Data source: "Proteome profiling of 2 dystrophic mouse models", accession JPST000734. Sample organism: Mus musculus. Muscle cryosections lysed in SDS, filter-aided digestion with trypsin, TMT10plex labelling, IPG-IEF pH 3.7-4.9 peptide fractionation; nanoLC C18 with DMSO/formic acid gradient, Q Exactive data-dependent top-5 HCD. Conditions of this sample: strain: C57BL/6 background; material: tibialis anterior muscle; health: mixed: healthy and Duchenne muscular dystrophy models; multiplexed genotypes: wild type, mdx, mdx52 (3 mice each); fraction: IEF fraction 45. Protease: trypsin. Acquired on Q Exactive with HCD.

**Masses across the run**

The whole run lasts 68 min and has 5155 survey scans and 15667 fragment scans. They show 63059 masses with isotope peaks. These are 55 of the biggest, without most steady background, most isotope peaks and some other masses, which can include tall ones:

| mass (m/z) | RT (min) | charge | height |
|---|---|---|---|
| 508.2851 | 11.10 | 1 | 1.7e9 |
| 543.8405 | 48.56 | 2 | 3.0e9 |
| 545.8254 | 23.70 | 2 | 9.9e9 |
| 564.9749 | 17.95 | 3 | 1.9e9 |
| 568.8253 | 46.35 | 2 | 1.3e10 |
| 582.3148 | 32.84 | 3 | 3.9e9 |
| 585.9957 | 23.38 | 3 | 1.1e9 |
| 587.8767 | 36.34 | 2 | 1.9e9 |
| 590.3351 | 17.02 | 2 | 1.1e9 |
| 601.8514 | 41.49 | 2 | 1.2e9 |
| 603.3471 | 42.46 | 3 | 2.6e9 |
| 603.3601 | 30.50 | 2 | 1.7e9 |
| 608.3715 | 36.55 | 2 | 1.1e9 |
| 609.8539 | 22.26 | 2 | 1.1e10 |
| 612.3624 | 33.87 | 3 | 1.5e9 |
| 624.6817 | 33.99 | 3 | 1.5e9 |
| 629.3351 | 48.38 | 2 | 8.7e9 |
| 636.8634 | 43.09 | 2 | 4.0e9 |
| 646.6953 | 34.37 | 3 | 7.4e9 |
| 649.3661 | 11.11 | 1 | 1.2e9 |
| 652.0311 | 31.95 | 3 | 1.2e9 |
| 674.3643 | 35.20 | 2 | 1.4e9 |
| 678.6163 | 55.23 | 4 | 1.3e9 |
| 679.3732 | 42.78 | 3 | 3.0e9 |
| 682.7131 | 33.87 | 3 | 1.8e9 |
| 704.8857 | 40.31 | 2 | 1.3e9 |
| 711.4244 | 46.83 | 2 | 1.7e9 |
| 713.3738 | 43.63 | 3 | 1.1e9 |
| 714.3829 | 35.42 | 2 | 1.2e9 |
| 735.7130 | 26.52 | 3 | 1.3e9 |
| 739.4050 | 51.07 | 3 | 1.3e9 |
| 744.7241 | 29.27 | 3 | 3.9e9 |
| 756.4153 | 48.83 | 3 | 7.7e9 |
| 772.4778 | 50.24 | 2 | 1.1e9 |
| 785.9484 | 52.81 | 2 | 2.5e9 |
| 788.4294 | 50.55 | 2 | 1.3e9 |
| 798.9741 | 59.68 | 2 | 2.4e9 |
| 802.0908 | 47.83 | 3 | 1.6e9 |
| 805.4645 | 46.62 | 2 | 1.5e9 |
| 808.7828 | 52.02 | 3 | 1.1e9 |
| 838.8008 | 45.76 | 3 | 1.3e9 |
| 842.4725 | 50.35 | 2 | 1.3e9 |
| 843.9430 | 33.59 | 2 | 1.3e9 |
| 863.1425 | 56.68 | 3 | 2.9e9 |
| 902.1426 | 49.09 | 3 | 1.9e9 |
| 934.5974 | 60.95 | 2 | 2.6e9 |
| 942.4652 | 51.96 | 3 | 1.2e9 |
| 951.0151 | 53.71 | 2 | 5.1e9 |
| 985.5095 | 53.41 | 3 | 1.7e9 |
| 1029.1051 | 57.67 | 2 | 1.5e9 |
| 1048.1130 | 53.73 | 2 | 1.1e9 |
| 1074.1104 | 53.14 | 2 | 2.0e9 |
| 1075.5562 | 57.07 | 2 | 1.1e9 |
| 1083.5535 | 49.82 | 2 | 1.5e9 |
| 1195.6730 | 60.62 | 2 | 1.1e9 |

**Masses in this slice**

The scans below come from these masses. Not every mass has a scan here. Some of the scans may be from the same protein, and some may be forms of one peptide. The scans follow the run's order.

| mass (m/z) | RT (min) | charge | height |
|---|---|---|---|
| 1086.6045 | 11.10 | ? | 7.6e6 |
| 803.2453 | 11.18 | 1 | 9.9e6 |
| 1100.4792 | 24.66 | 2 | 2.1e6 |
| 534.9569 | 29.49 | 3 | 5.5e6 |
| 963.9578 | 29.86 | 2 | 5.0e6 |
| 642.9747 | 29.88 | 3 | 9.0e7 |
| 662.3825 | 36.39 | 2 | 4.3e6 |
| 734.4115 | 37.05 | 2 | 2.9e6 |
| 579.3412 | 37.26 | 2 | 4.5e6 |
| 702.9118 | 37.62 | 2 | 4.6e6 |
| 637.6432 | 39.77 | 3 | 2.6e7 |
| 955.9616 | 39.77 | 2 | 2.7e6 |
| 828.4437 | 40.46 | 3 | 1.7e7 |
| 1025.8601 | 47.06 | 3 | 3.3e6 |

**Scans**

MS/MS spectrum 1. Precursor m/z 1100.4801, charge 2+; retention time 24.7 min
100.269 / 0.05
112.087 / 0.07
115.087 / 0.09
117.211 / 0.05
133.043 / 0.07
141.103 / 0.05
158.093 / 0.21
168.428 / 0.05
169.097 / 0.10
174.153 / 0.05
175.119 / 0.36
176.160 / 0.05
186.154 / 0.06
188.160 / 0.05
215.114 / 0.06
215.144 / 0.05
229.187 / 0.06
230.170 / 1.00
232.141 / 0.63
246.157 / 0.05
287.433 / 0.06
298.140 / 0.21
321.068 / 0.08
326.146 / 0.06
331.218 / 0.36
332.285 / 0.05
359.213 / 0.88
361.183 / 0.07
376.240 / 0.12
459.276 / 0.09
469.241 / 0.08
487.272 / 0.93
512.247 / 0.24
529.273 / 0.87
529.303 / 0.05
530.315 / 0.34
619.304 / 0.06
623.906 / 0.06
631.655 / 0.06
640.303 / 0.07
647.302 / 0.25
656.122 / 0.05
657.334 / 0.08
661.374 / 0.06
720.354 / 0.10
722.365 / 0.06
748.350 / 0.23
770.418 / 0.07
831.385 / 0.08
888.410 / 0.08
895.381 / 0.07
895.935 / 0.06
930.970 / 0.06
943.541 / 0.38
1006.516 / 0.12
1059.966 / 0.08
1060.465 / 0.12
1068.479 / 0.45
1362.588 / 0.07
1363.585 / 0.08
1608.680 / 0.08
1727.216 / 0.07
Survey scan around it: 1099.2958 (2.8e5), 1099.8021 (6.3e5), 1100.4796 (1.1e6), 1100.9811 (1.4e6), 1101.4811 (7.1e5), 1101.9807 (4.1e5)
Interpreted peaks:
ion	m/z
y1+ +R	175.119
y2+ +G	232.141
y3+ +E	361.183
y5+ +PA	529.273
y6+ +Q	657.334
y7+ +L	770.418
b1+ +(tmt)-E	359.213
b2+ +Q	487.272
b3+ +C(cam)	647.302
b4+ +T	748.350
b5+ +M(ox)	895.381
y1-NH3+	158.093
y2-NH3+	215.114
y5-NH3+	512.247
y6-NH3+	640.303
b5-CH4SO+	831.385
b6-CH4SO+	888.410
a1+	331.218
a2+	459.276
a3+	619.304
a4+	720.354
parent-CH4SO++	1068.479
internal-PA-CO	141.103
internal-PA	169.097
internal-PAE	298.140
internal-C(cam)C(cam)	321.068
R-NH3 immonium	112.087
C(cam) immonium	133.043
whole tag	230.170
Proposed sequence: (tmt)-EQC(cam)TM(ox)GTGC(cam)C(cam)LQPAEGR
Confidence in the match: almost certain, 99%

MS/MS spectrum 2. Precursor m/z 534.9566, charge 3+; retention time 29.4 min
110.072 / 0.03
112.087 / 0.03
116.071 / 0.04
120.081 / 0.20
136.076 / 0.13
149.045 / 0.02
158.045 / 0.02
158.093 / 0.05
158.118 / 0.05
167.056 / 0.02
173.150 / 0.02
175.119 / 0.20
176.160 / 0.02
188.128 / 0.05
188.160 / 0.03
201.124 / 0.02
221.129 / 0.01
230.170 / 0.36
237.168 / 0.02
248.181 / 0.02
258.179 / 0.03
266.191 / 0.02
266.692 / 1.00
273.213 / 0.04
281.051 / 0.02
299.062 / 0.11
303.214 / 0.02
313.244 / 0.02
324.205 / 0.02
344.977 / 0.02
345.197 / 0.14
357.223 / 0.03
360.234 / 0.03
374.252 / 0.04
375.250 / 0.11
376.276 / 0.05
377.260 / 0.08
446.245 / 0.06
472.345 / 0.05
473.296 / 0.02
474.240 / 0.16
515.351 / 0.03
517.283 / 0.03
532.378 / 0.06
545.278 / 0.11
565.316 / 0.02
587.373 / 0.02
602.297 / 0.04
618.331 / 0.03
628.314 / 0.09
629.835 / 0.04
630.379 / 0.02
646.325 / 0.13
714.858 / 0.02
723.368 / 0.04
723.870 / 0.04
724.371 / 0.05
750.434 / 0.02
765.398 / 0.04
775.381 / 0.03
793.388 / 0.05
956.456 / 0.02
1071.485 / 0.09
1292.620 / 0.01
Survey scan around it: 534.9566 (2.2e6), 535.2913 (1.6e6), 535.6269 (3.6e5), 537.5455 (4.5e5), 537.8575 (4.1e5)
Interpreted peaks:
ion	m/z
y1+ +R	175.119
y2+ +K(tmt)	532.378
y2++	266.692
y3++ +D	324.205
y7++	565.316
y8++ +E	629.835
b1+ +(tmt)-D	345.197
b2+ +E	474.240
b3+ +A	545.278
b4+ +T	646.325
b5+ +F	793.388
b6+ +Y	956.456
b7+ +D	1071.485
y1-NH3+	158.093
y2-NH3+	515.351
y2-NH3++	258.179
y3-NH3+	630.379
b4-H2O+	628.314
b5-H2O+	775.381
a2+	446.245
a3+	517.283
a4+	618.331
a5+	765.398
internal-DK(tmt)	473.296
R-NH3 immonium	112.087
F immonium	120.081
Y immonium	136.076
whole tag	230.170
Proposed sequence: (tmt)-DEATFYDK(tmt)R
Confidence in the match: almost certain, 99%

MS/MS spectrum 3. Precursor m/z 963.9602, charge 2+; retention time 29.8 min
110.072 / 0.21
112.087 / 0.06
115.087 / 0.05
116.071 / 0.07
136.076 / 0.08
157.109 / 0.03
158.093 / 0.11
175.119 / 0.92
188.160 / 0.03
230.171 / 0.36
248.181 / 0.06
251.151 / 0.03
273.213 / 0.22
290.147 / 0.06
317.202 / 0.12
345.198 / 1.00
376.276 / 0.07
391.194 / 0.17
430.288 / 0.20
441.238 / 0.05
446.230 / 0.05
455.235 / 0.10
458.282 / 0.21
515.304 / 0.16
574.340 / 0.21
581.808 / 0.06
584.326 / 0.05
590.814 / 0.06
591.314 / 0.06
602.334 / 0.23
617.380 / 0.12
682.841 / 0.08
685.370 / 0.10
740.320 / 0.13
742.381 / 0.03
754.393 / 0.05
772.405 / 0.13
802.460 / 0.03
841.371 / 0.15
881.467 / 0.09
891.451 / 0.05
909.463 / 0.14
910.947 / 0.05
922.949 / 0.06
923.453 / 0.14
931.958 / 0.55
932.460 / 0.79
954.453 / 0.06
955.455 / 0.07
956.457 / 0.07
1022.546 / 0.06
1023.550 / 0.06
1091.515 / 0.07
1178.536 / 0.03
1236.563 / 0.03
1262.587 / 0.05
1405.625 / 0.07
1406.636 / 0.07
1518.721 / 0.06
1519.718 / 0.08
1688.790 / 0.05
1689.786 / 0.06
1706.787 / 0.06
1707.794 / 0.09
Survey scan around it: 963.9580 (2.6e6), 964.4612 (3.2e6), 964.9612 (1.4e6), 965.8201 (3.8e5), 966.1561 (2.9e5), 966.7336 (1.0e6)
Interpreted peaks:
ion	m/z
y1+ +R	175.119
y2+ +D	290.147
y3+ +T	391.194
y6+ +GYE	740.320
y7+ +T	841.371
y8+ +L	954.453
y9+ +H	1091.515
y10+ +S	1178.536
b1+ +(tmt)-D	345.198
b2+ +L	458.282
b3+ +G	515.304
b4+ +S	602.334
y1-H2O+	157.109
y1-NH3+	158.093
b4-H2O+	584.326
b5-CH4SO+	685.370
b6-CH4SO+	772.405
b7-CH4SO+	909.463
b8-CH4SO+	1022.546
b12-H2O+	1518.721
b14-CH4SO+	1688.790
a1+	317.202
a2+	430.288
a4+	574.340
parent-CH4SO++	931.958
internal-HL	251.151
H immonium	110.072
R-NH3 immonium	112.087
Y immonium	136.076
whole tag	230.171
parent-CH4SO++ iso1	932.460
y8+ iso1	955.455
y8+ iso2	956.457
b8-CH4SO+ iso1	1023.550
b12-H2O+ iso1	1519.718
b14-CH4SO+ iso1	1689.786
Proposed sequence: (tmt)-DLGSM(ox)SHLTGYETDR
Confidence in the match: almost certain, 99%

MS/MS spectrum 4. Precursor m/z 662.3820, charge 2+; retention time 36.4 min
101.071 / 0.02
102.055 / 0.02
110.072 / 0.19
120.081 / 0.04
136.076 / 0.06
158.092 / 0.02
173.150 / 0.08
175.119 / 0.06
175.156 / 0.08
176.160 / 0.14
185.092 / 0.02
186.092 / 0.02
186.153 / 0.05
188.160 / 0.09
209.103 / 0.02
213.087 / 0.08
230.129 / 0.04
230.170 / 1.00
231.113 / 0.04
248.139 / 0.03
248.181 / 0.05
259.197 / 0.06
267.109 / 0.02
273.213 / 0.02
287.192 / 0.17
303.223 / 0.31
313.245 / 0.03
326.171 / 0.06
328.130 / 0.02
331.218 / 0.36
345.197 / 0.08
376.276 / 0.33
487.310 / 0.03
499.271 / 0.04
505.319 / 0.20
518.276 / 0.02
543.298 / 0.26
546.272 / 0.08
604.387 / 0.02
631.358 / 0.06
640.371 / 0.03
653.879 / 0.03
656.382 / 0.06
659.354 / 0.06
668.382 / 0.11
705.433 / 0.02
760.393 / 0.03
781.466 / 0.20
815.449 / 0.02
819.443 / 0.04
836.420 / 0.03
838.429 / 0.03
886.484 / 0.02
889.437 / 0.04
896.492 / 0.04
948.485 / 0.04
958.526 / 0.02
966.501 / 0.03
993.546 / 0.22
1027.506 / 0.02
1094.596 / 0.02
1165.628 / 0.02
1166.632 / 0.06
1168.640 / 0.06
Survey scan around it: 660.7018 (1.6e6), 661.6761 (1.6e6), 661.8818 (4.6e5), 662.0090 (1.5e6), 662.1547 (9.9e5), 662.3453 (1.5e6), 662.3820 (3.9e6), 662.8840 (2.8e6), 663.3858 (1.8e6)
Interpreted peaks:
ion	m/z
y1+ +K(tmt)	376.276
y2+ +E	505.319
y3+ +Y	668.382
y4+ +L	781.466
y5+ +D	896.492
y6+ +P	993.546
b1+ +(tmt)-T	331.218
b3+ +PD	543.298
b4+ +L	656.382
b5+ +Y	819.443
b6+ +E	948.485
y2-H2O+	487.310
a1+	303.223
internal-PD-CO	185.092
internal-PD	213.087
internal-PDL	326.171
E immonium	102.055
Y immonium	136.076
whole tag	230.170
Proposed sequence: (tmt)-TPDLYEK(tmt)
Confidence in the match: almost certain, 99%

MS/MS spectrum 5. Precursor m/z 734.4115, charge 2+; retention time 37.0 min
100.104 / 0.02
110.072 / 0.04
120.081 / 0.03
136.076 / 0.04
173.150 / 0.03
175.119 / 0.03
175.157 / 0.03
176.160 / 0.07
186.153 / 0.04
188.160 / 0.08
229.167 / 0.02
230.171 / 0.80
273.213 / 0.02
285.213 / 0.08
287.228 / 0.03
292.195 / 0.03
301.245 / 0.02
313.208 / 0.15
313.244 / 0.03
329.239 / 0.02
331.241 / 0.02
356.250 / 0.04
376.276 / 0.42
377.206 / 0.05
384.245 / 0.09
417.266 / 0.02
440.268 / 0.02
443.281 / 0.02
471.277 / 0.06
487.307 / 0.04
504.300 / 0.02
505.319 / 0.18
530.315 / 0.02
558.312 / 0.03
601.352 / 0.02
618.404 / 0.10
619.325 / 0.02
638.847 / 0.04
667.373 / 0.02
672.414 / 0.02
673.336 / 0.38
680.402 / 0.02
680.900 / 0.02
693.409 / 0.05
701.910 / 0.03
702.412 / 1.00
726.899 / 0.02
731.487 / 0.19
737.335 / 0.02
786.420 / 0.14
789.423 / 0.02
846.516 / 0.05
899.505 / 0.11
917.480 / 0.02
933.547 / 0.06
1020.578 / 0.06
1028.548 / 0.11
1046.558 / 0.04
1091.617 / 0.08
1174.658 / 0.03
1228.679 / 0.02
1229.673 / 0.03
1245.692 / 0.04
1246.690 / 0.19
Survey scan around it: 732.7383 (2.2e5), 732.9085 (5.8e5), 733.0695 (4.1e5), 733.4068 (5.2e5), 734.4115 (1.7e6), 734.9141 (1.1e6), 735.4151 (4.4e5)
Interpreted peaks:
ion	m/z
y1+ +K(tmt)	376.276
y2+ +E	505.319
y3+ +L	618.404
y4+ +L	731.487
y5+ +D	846.516
y6+ +S	933.547
y7+ +S	1020.578
y8+ +A	1091.617
b1+ +(tmt)-M(ox)	377.206
b5+	737.335
y2-H2O+	487.307
b2-CH4SO+	384.245
b3-CH4SO+	471.277
b4-CH4SO+	558.312
b5-CH4SO+	673.336
b6-CH4SO+	786.420
b7-CH4SO+	899.505
b8-CH4SO+	1028.548
parent-CH4SO++	702.412
whole tag	230.171
Proposed sequence: (tmt)-M(ox)ASSDLLEK(tmt)
Confidence in the match: almost certain, 99%

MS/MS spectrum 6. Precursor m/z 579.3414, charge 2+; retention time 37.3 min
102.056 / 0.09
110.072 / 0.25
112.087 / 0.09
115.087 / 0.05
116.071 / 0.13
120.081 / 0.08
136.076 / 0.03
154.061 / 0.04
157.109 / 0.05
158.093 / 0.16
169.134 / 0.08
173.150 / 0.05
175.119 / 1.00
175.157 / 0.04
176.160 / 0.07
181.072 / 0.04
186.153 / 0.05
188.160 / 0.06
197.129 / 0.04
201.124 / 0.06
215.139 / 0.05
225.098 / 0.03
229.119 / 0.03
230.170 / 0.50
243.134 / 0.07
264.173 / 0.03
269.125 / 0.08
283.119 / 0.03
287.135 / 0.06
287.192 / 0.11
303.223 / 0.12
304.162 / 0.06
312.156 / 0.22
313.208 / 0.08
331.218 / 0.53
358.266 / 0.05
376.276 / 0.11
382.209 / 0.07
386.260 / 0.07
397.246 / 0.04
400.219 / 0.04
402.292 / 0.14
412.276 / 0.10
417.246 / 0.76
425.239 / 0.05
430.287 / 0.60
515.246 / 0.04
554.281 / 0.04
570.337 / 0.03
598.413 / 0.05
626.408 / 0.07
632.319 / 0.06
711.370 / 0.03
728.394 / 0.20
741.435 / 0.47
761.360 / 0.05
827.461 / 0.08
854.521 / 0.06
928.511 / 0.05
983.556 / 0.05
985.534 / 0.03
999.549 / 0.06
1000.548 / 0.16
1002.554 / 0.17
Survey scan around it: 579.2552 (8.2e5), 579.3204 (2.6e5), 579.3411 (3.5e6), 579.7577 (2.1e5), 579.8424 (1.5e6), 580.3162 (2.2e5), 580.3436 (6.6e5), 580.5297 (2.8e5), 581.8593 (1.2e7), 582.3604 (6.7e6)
Interpreted peaks:
ion	m/z
y1+ +R	175.119
y2+ +E	304.162
y3+ +L	417.246
y6+ +PVD	728.394
y7+ +V	827.461
b1+ +(tmt)-T	331.218
b2+ +V	430.287
b4+ +PV	626.408
b5+ +D	741.435
b6+ +L	854.521
b7+ +E	983.556
y1-H2O+	157.109
y1-NH3+	158.093
y2-NH3+	287.135
y3-NH3+	400.219
y4-NH3+	515.246
y6-NH3+	711.370
b2-H2O+	412.276
a1+	303.223
a2+	402.292
a4+	598.413
parent-H2O++	570.337
internal-VP-CO	169.134
internal-VP	197.129
internal-DL-CO	201.124
internal-LE-CO	215.139
internal-DL	229.119
internal-LE	243.134
internal-PVD	312.156
internal-PVDL	425.239
internal-PVDLE	554.281
E immonium	102.056
R-NH3 immonium	112.087
whole tag	230.170
Proposed sequence: (tmt)-TVPVDLER
Confidence in the match: almost certain, 99%

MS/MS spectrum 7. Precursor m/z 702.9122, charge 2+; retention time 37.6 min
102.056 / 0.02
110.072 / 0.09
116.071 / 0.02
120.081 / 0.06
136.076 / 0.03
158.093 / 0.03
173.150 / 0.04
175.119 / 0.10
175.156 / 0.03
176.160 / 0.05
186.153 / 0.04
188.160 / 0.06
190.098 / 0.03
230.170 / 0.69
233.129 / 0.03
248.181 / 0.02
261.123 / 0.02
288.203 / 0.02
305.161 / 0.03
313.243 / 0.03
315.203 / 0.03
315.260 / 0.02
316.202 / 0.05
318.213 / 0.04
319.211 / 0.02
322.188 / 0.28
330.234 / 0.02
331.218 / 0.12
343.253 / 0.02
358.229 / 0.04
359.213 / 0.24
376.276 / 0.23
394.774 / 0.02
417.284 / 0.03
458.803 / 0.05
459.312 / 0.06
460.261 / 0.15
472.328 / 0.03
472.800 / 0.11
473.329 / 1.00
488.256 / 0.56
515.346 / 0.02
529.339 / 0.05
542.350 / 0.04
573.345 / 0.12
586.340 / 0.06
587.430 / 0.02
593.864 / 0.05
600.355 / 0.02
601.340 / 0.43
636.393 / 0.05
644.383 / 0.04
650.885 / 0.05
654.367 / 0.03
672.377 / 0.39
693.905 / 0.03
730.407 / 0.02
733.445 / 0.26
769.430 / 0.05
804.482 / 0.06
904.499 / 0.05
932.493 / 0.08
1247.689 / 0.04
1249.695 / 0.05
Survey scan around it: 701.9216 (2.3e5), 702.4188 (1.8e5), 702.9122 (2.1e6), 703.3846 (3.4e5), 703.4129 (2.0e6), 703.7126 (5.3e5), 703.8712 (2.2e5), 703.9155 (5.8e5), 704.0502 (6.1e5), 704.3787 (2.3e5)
Interpreted peaks:
ion	m/z
y1+ +K(tmt)	376.276
y2+ +P	473.329
y3+ +Y	636.393
y4+ +P	733.445
y5+ +A	804.482
b1+ +(tmt)-E	359.213
b2+ +E	488.256
b3+ +L	601.340
b4+ +A	672.377
b5+ +P	769.430
b6+ +Y	932.493
b4-H2O+	654.367
a1+	331.218
a2+	460.261
a3+	573.345
a4+	644.383
a6+	904.499
parent-H2O++	693.905
internal-PY-CO	233.129
internal-PY	261.123
E immonium	102.056
Y immonium	136.076
whole tag	230.170
Proposed sequence: (tmt)-EELAPYPK(tmt)
Confidence in the match: almost certain, 99%

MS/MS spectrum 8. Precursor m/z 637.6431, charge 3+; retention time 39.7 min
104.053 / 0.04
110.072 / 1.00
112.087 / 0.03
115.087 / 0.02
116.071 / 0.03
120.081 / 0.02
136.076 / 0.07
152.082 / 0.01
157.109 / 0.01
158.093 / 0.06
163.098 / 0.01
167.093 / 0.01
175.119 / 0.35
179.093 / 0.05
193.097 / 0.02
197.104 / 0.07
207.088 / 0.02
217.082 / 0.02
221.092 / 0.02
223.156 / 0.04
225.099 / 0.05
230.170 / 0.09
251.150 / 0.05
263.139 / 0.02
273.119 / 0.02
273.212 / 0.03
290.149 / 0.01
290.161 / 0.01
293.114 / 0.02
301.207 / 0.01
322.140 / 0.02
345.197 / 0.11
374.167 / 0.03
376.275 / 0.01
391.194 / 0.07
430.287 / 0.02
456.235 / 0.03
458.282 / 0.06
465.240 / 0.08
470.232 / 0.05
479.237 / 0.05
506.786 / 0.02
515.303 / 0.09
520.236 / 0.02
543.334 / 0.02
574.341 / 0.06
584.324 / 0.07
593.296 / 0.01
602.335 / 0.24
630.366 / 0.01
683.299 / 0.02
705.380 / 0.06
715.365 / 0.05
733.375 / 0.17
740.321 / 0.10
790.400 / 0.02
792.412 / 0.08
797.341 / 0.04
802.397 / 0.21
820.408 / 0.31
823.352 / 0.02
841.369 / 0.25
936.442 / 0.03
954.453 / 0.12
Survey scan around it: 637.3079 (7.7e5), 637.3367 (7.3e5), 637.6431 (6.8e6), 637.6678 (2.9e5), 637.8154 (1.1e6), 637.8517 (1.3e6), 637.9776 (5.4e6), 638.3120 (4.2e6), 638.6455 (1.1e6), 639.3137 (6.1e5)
Relative to scan 3, the neutral mass is about 16.00 Da lighter. Shared peaks include scan 3's b3+, b4+, y1+, y2+, y3+, y6+, y7+ and y8+.
Interpreted peaks:
ion	m/z
y1+ +R	175.119
y2+ +D	290.149
y3+ +T	391.194
y4+ +E	520.236
y5+ +Y	683.299
y6+ +G	740.321
y7+ +T	841.369
y8+ +L	954.453
b1+ +(tmt)-D	345.197
b2+ +L	458.282
b3+ +G	515.303
b4+ +S	602.335
b5+ +M	733.375
b6+ +S	820.408
b7++ +H	479.237
y1-H2O+	157.109
y1-NH3+	158.093
y2-NH3+	273.119
y3-NH3+	374.167
y7-H2O+	823.352
y8-H2O+	936.442
b4-H2O+	584.324
b5-H2O+	715.365
b6-H2O+	802.397
b7-H2O++	470.232
a2+	430.287
a4+	574.341
a5+	705.380
a6+	792.412
internal-GY-CO	193.097
internal-SH-CO	197.104
internal-SH-H2O	207.088
internal-TD	217.082
internal-GY	221.092
internal-HL-CO	223.156
internal-SH	225.099
internal-HL	251.150
internal-YE	293.114
internal-TGY	322.140
M immonium	104.053
H immonium	110.072
R-NH3 immonium	112.087
Y immonium	136.076
whole tag	230.170
Proposed sequence: (tmt)-DLGSMSHLTGYETDR
Confidence in the match: almost certain, 99%

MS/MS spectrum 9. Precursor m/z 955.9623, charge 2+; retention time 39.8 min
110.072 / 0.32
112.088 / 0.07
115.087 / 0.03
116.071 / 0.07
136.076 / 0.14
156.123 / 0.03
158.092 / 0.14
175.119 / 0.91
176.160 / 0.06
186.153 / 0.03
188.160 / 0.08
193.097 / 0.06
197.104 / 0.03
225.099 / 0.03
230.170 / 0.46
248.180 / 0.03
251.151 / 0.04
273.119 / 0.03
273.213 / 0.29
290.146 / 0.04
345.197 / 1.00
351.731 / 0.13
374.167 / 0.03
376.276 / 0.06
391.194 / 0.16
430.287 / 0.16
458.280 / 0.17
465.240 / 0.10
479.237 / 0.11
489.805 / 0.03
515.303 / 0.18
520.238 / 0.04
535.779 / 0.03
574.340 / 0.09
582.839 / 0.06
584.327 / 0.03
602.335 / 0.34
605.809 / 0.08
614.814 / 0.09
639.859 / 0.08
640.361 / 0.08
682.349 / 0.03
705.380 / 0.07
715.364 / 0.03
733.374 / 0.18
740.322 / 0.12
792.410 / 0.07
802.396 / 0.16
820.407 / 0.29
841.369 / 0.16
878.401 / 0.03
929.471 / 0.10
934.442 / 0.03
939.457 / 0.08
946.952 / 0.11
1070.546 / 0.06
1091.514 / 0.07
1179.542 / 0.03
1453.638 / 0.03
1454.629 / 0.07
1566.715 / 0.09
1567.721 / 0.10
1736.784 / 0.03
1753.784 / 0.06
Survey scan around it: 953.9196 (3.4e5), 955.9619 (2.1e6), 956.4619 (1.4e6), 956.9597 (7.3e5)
The same neutral mass as scan 8, at another charge and at about the same time. Recurring here: that scan's b6+, b7++, y1+, y2+, y3+, y4+, y6+ and y7+.
Interpreted peaks:
ion	m/z
y1+ +R	175.119
y2+ +D	290.146
y3+ +T	391.194
y4+ +E	520.238
y6+ +GY	740.322
y7+ +T	841.369
y9+ +HL	1091.514
y13+	1453.638
y14+ +L	1566.715
b1+ +(tmt)-D	345.197
b2+ +L	458.280
b3+ +G	515.303
b4+ +S	602.335
b5+ +M	733.374
b6+ +S	820.407
b7++ +H	479.237
b8+ +L	1070.546
b8++	535.779
b10++ +TG	614.814
y1-NH3+	158.092
y2-NH3+	273.119
y3-NH3+	374.167
b4-H2O+	584.327
b5-H2O+	715.364
b6-H2O+	802.396
b7-H2O+	939.457
b10-H2O++	605.809
a2+	430.287
a4+	574.340
a5+	705.380
a6+	792.410
parent-H2O++	946.952
internal-SH-CO	197.104
internal-SH	225.099
internal-HL	251.151
H immonium	110.072
R-NH3 immonium	112.088
Y immonium	136.076
whole tag	230.170
y14+ iso1	1567.721
Proposed sequence: (tmt)-DLGSMSHLTGYETDR
Confidence in the match: almost certain, 99%

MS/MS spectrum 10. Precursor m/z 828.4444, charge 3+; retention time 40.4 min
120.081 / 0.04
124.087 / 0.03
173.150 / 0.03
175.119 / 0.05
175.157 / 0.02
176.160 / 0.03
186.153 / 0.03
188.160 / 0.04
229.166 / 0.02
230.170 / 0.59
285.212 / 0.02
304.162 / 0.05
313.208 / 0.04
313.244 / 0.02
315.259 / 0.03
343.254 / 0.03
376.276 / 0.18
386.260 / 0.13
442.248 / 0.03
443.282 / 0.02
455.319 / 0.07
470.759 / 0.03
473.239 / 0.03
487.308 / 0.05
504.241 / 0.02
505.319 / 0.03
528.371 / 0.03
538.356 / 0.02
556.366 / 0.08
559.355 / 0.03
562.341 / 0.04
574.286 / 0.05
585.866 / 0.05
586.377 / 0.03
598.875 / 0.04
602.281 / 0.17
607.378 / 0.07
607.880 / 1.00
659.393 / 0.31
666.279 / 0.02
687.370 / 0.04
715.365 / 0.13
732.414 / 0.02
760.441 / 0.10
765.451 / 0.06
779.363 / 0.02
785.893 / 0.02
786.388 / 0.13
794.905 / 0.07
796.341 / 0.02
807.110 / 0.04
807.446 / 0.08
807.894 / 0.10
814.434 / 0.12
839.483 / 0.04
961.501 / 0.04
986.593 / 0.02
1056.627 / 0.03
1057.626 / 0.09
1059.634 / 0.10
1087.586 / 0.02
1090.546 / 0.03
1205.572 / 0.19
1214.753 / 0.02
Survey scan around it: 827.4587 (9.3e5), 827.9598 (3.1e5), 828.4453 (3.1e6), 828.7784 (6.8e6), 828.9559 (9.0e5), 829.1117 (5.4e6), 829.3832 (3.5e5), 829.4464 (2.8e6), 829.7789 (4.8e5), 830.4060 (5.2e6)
Interpreted peaks:
ion	m/z
y1+ +K(tmt)	376.276
y2+ +E	505.319
y3+ +G	562.341
y4+ +P	659.393
y5+ +T	760.441
y6++ +K(tmt)	559.355
y7+ +P	1214.753
y7++	607.880
b3+ +(tmt)-M(ox)C(cam)E	666.279
b4+ +I	779.363
b12++	961.501
y2-H2O+	487.308
y7-H2O++	598.875
b2-CH4SO+	473.239
b3-CH4SO+	602.281
b4-CH4SO+	715.365
b5-CH4SO+	814.434
b7-CH4SO+	1090.546
b8-CH4SO+	1205.572
parent-CH4SO+++	807.110
internal-PK(tmt)T-H2O	538.356
internal-PK(tmt)T	556.366
internal-PK(tmt)TPGE	839.483
F immonium	120.081
whole tag	230.170
parent-CH4SO+++ iso1	807.446
Proposed sequence: (tmt)-M(ox)C(cam)EIVFEDPK(tmt)TPGEK(tmt)
Confidence in the match: almost certain, 99%

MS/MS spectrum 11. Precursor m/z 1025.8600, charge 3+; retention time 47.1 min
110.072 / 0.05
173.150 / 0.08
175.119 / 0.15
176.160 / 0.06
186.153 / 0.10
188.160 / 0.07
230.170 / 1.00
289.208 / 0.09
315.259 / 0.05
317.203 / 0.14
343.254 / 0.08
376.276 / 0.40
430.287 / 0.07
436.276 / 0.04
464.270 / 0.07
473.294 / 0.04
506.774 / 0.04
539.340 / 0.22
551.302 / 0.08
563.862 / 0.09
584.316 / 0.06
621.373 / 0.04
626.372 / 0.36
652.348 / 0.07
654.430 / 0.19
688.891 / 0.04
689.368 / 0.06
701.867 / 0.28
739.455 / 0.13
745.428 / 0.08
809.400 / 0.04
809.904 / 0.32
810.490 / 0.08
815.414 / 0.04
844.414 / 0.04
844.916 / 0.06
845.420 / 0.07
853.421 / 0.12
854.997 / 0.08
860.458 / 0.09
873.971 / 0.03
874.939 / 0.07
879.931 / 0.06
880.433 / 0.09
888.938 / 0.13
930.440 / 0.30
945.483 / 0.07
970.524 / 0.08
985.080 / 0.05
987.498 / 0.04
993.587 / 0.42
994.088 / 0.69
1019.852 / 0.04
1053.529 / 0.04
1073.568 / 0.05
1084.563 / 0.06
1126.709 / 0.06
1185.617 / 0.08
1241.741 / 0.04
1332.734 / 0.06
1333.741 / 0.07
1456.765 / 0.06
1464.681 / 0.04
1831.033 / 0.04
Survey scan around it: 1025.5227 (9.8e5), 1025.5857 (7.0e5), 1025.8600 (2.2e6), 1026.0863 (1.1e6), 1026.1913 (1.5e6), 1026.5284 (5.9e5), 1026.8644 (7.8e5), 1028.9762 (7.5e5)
Interpreted peaks:
ion	m/z
y1+ +K(tmt)	376.276
y2+ +Y	539.340
y3+ +S	626.372
y4+ +L	739.455
y5+ +A	810.490
y6+ +C(cam)	970.524
y7+ +N	1084.563
y8+ +T	1185.617
y11+ +SAI	1456.765
b1+ +(tmt)-S	317.203
b2+ +F	464.270
b3+ +S	551.302
b4+ +T	652.348
b5+ +Y	815.414
b6+ +D	930.440
b8++ +K(tmt)D	701.867
b10++ +TD	809.904
b11++ +S	853.421
b12++ +A	888.938
b13++ +I	945.483
b11-H2O++	844.414
b12-H2O++	879.931
b12-NH3++	880.433
b14-NH3++	987.498
a1+	289.208
a2+	436.276
parent-NH3+++	1019.852
internal-DK(tmt)	473.294
internal-DK(tmt)DT	689.368
whole tag	230.170
b11-H2O++ iso1	844.916
b11-H2O++ iso2	845.420
Proposed sequence: (tmt)-SFSTYDK(tmt)DTDSAITNC(cam)ALSYK(tmt) isolated at M+1
Confidence in the match: almost certain, 99%

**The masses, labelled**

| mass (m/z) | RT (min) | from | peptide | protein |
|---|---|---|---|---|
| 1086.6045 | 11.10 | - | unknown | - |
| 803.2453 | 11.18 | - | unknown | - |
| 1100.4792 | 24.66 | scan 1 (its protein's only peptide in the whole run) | (tmt)-EQC(cam)TM(ox)GTGC(cam)C(cam)LQPAEGR | Tnc (rests on one peptide) |
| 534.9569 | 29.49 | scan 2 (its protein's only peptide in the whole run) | (tmt)-DEATFYDK(tmt)R | Mknk1 (rests on one peptide) |
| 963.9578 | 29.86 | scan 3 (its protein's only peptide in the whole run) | (tmt)-DLGSM(ox)SHLTGYETDR | Coq6 (rests on one peptide) |
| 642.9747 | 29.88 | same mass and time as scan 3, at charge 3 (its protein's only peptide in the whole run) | (tmt)-DLGSM(ox)SHLTGYETDR | Coq6 (rests on one peptide) |
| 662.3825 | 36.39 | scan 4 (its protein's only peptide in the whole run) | (tmt)-TPDLYEK(tmt) | Zzef1 (rests on one peptide) |
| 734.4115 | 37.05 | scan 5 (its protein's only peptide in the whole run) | (tmt)-M(ox)ASSDLLEK(tmt) | Ripk1 (rests on one peptide) |
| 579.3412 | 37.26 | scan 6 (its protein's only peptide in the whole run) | (tmt)-TVPVDLER | Prickle3 (rests on one peptide) |
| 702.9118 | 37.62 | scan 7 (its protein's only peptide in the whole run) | (tmt)-EELAPYPK(tmt) | Pqbp1 (rests on one peptide) |
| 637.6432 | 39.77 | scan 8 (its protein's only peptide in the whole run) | (tmt)-DLGSMSHLTGYETDR | Coq6 (rests on one peptide) |
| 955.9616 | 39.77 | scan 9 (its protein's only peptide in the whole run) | (tmt)-DLGSMSHLTGYETDR | Coq6 (rests on one peptide) |
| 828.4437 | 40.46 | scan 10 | (tmt)-M(ox)C(cam)EIVFEDPK(tmt)TPGEK(tmt) | Eprs1 |
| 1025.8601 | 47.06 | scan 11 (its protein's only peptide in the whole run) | (tmt)-SFSTYDK(tmt)DTDSAITNC(cam)ALSYK(tmt) isolated at M+1 | Tnc (rests on one peptide) |

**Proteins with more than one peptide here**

- Scans 1 and 11: 2 peptides of Tenascin (Tnc, Q80YX1). These scans cover residues 138-154 and 2030-2050 of its 2110 residues.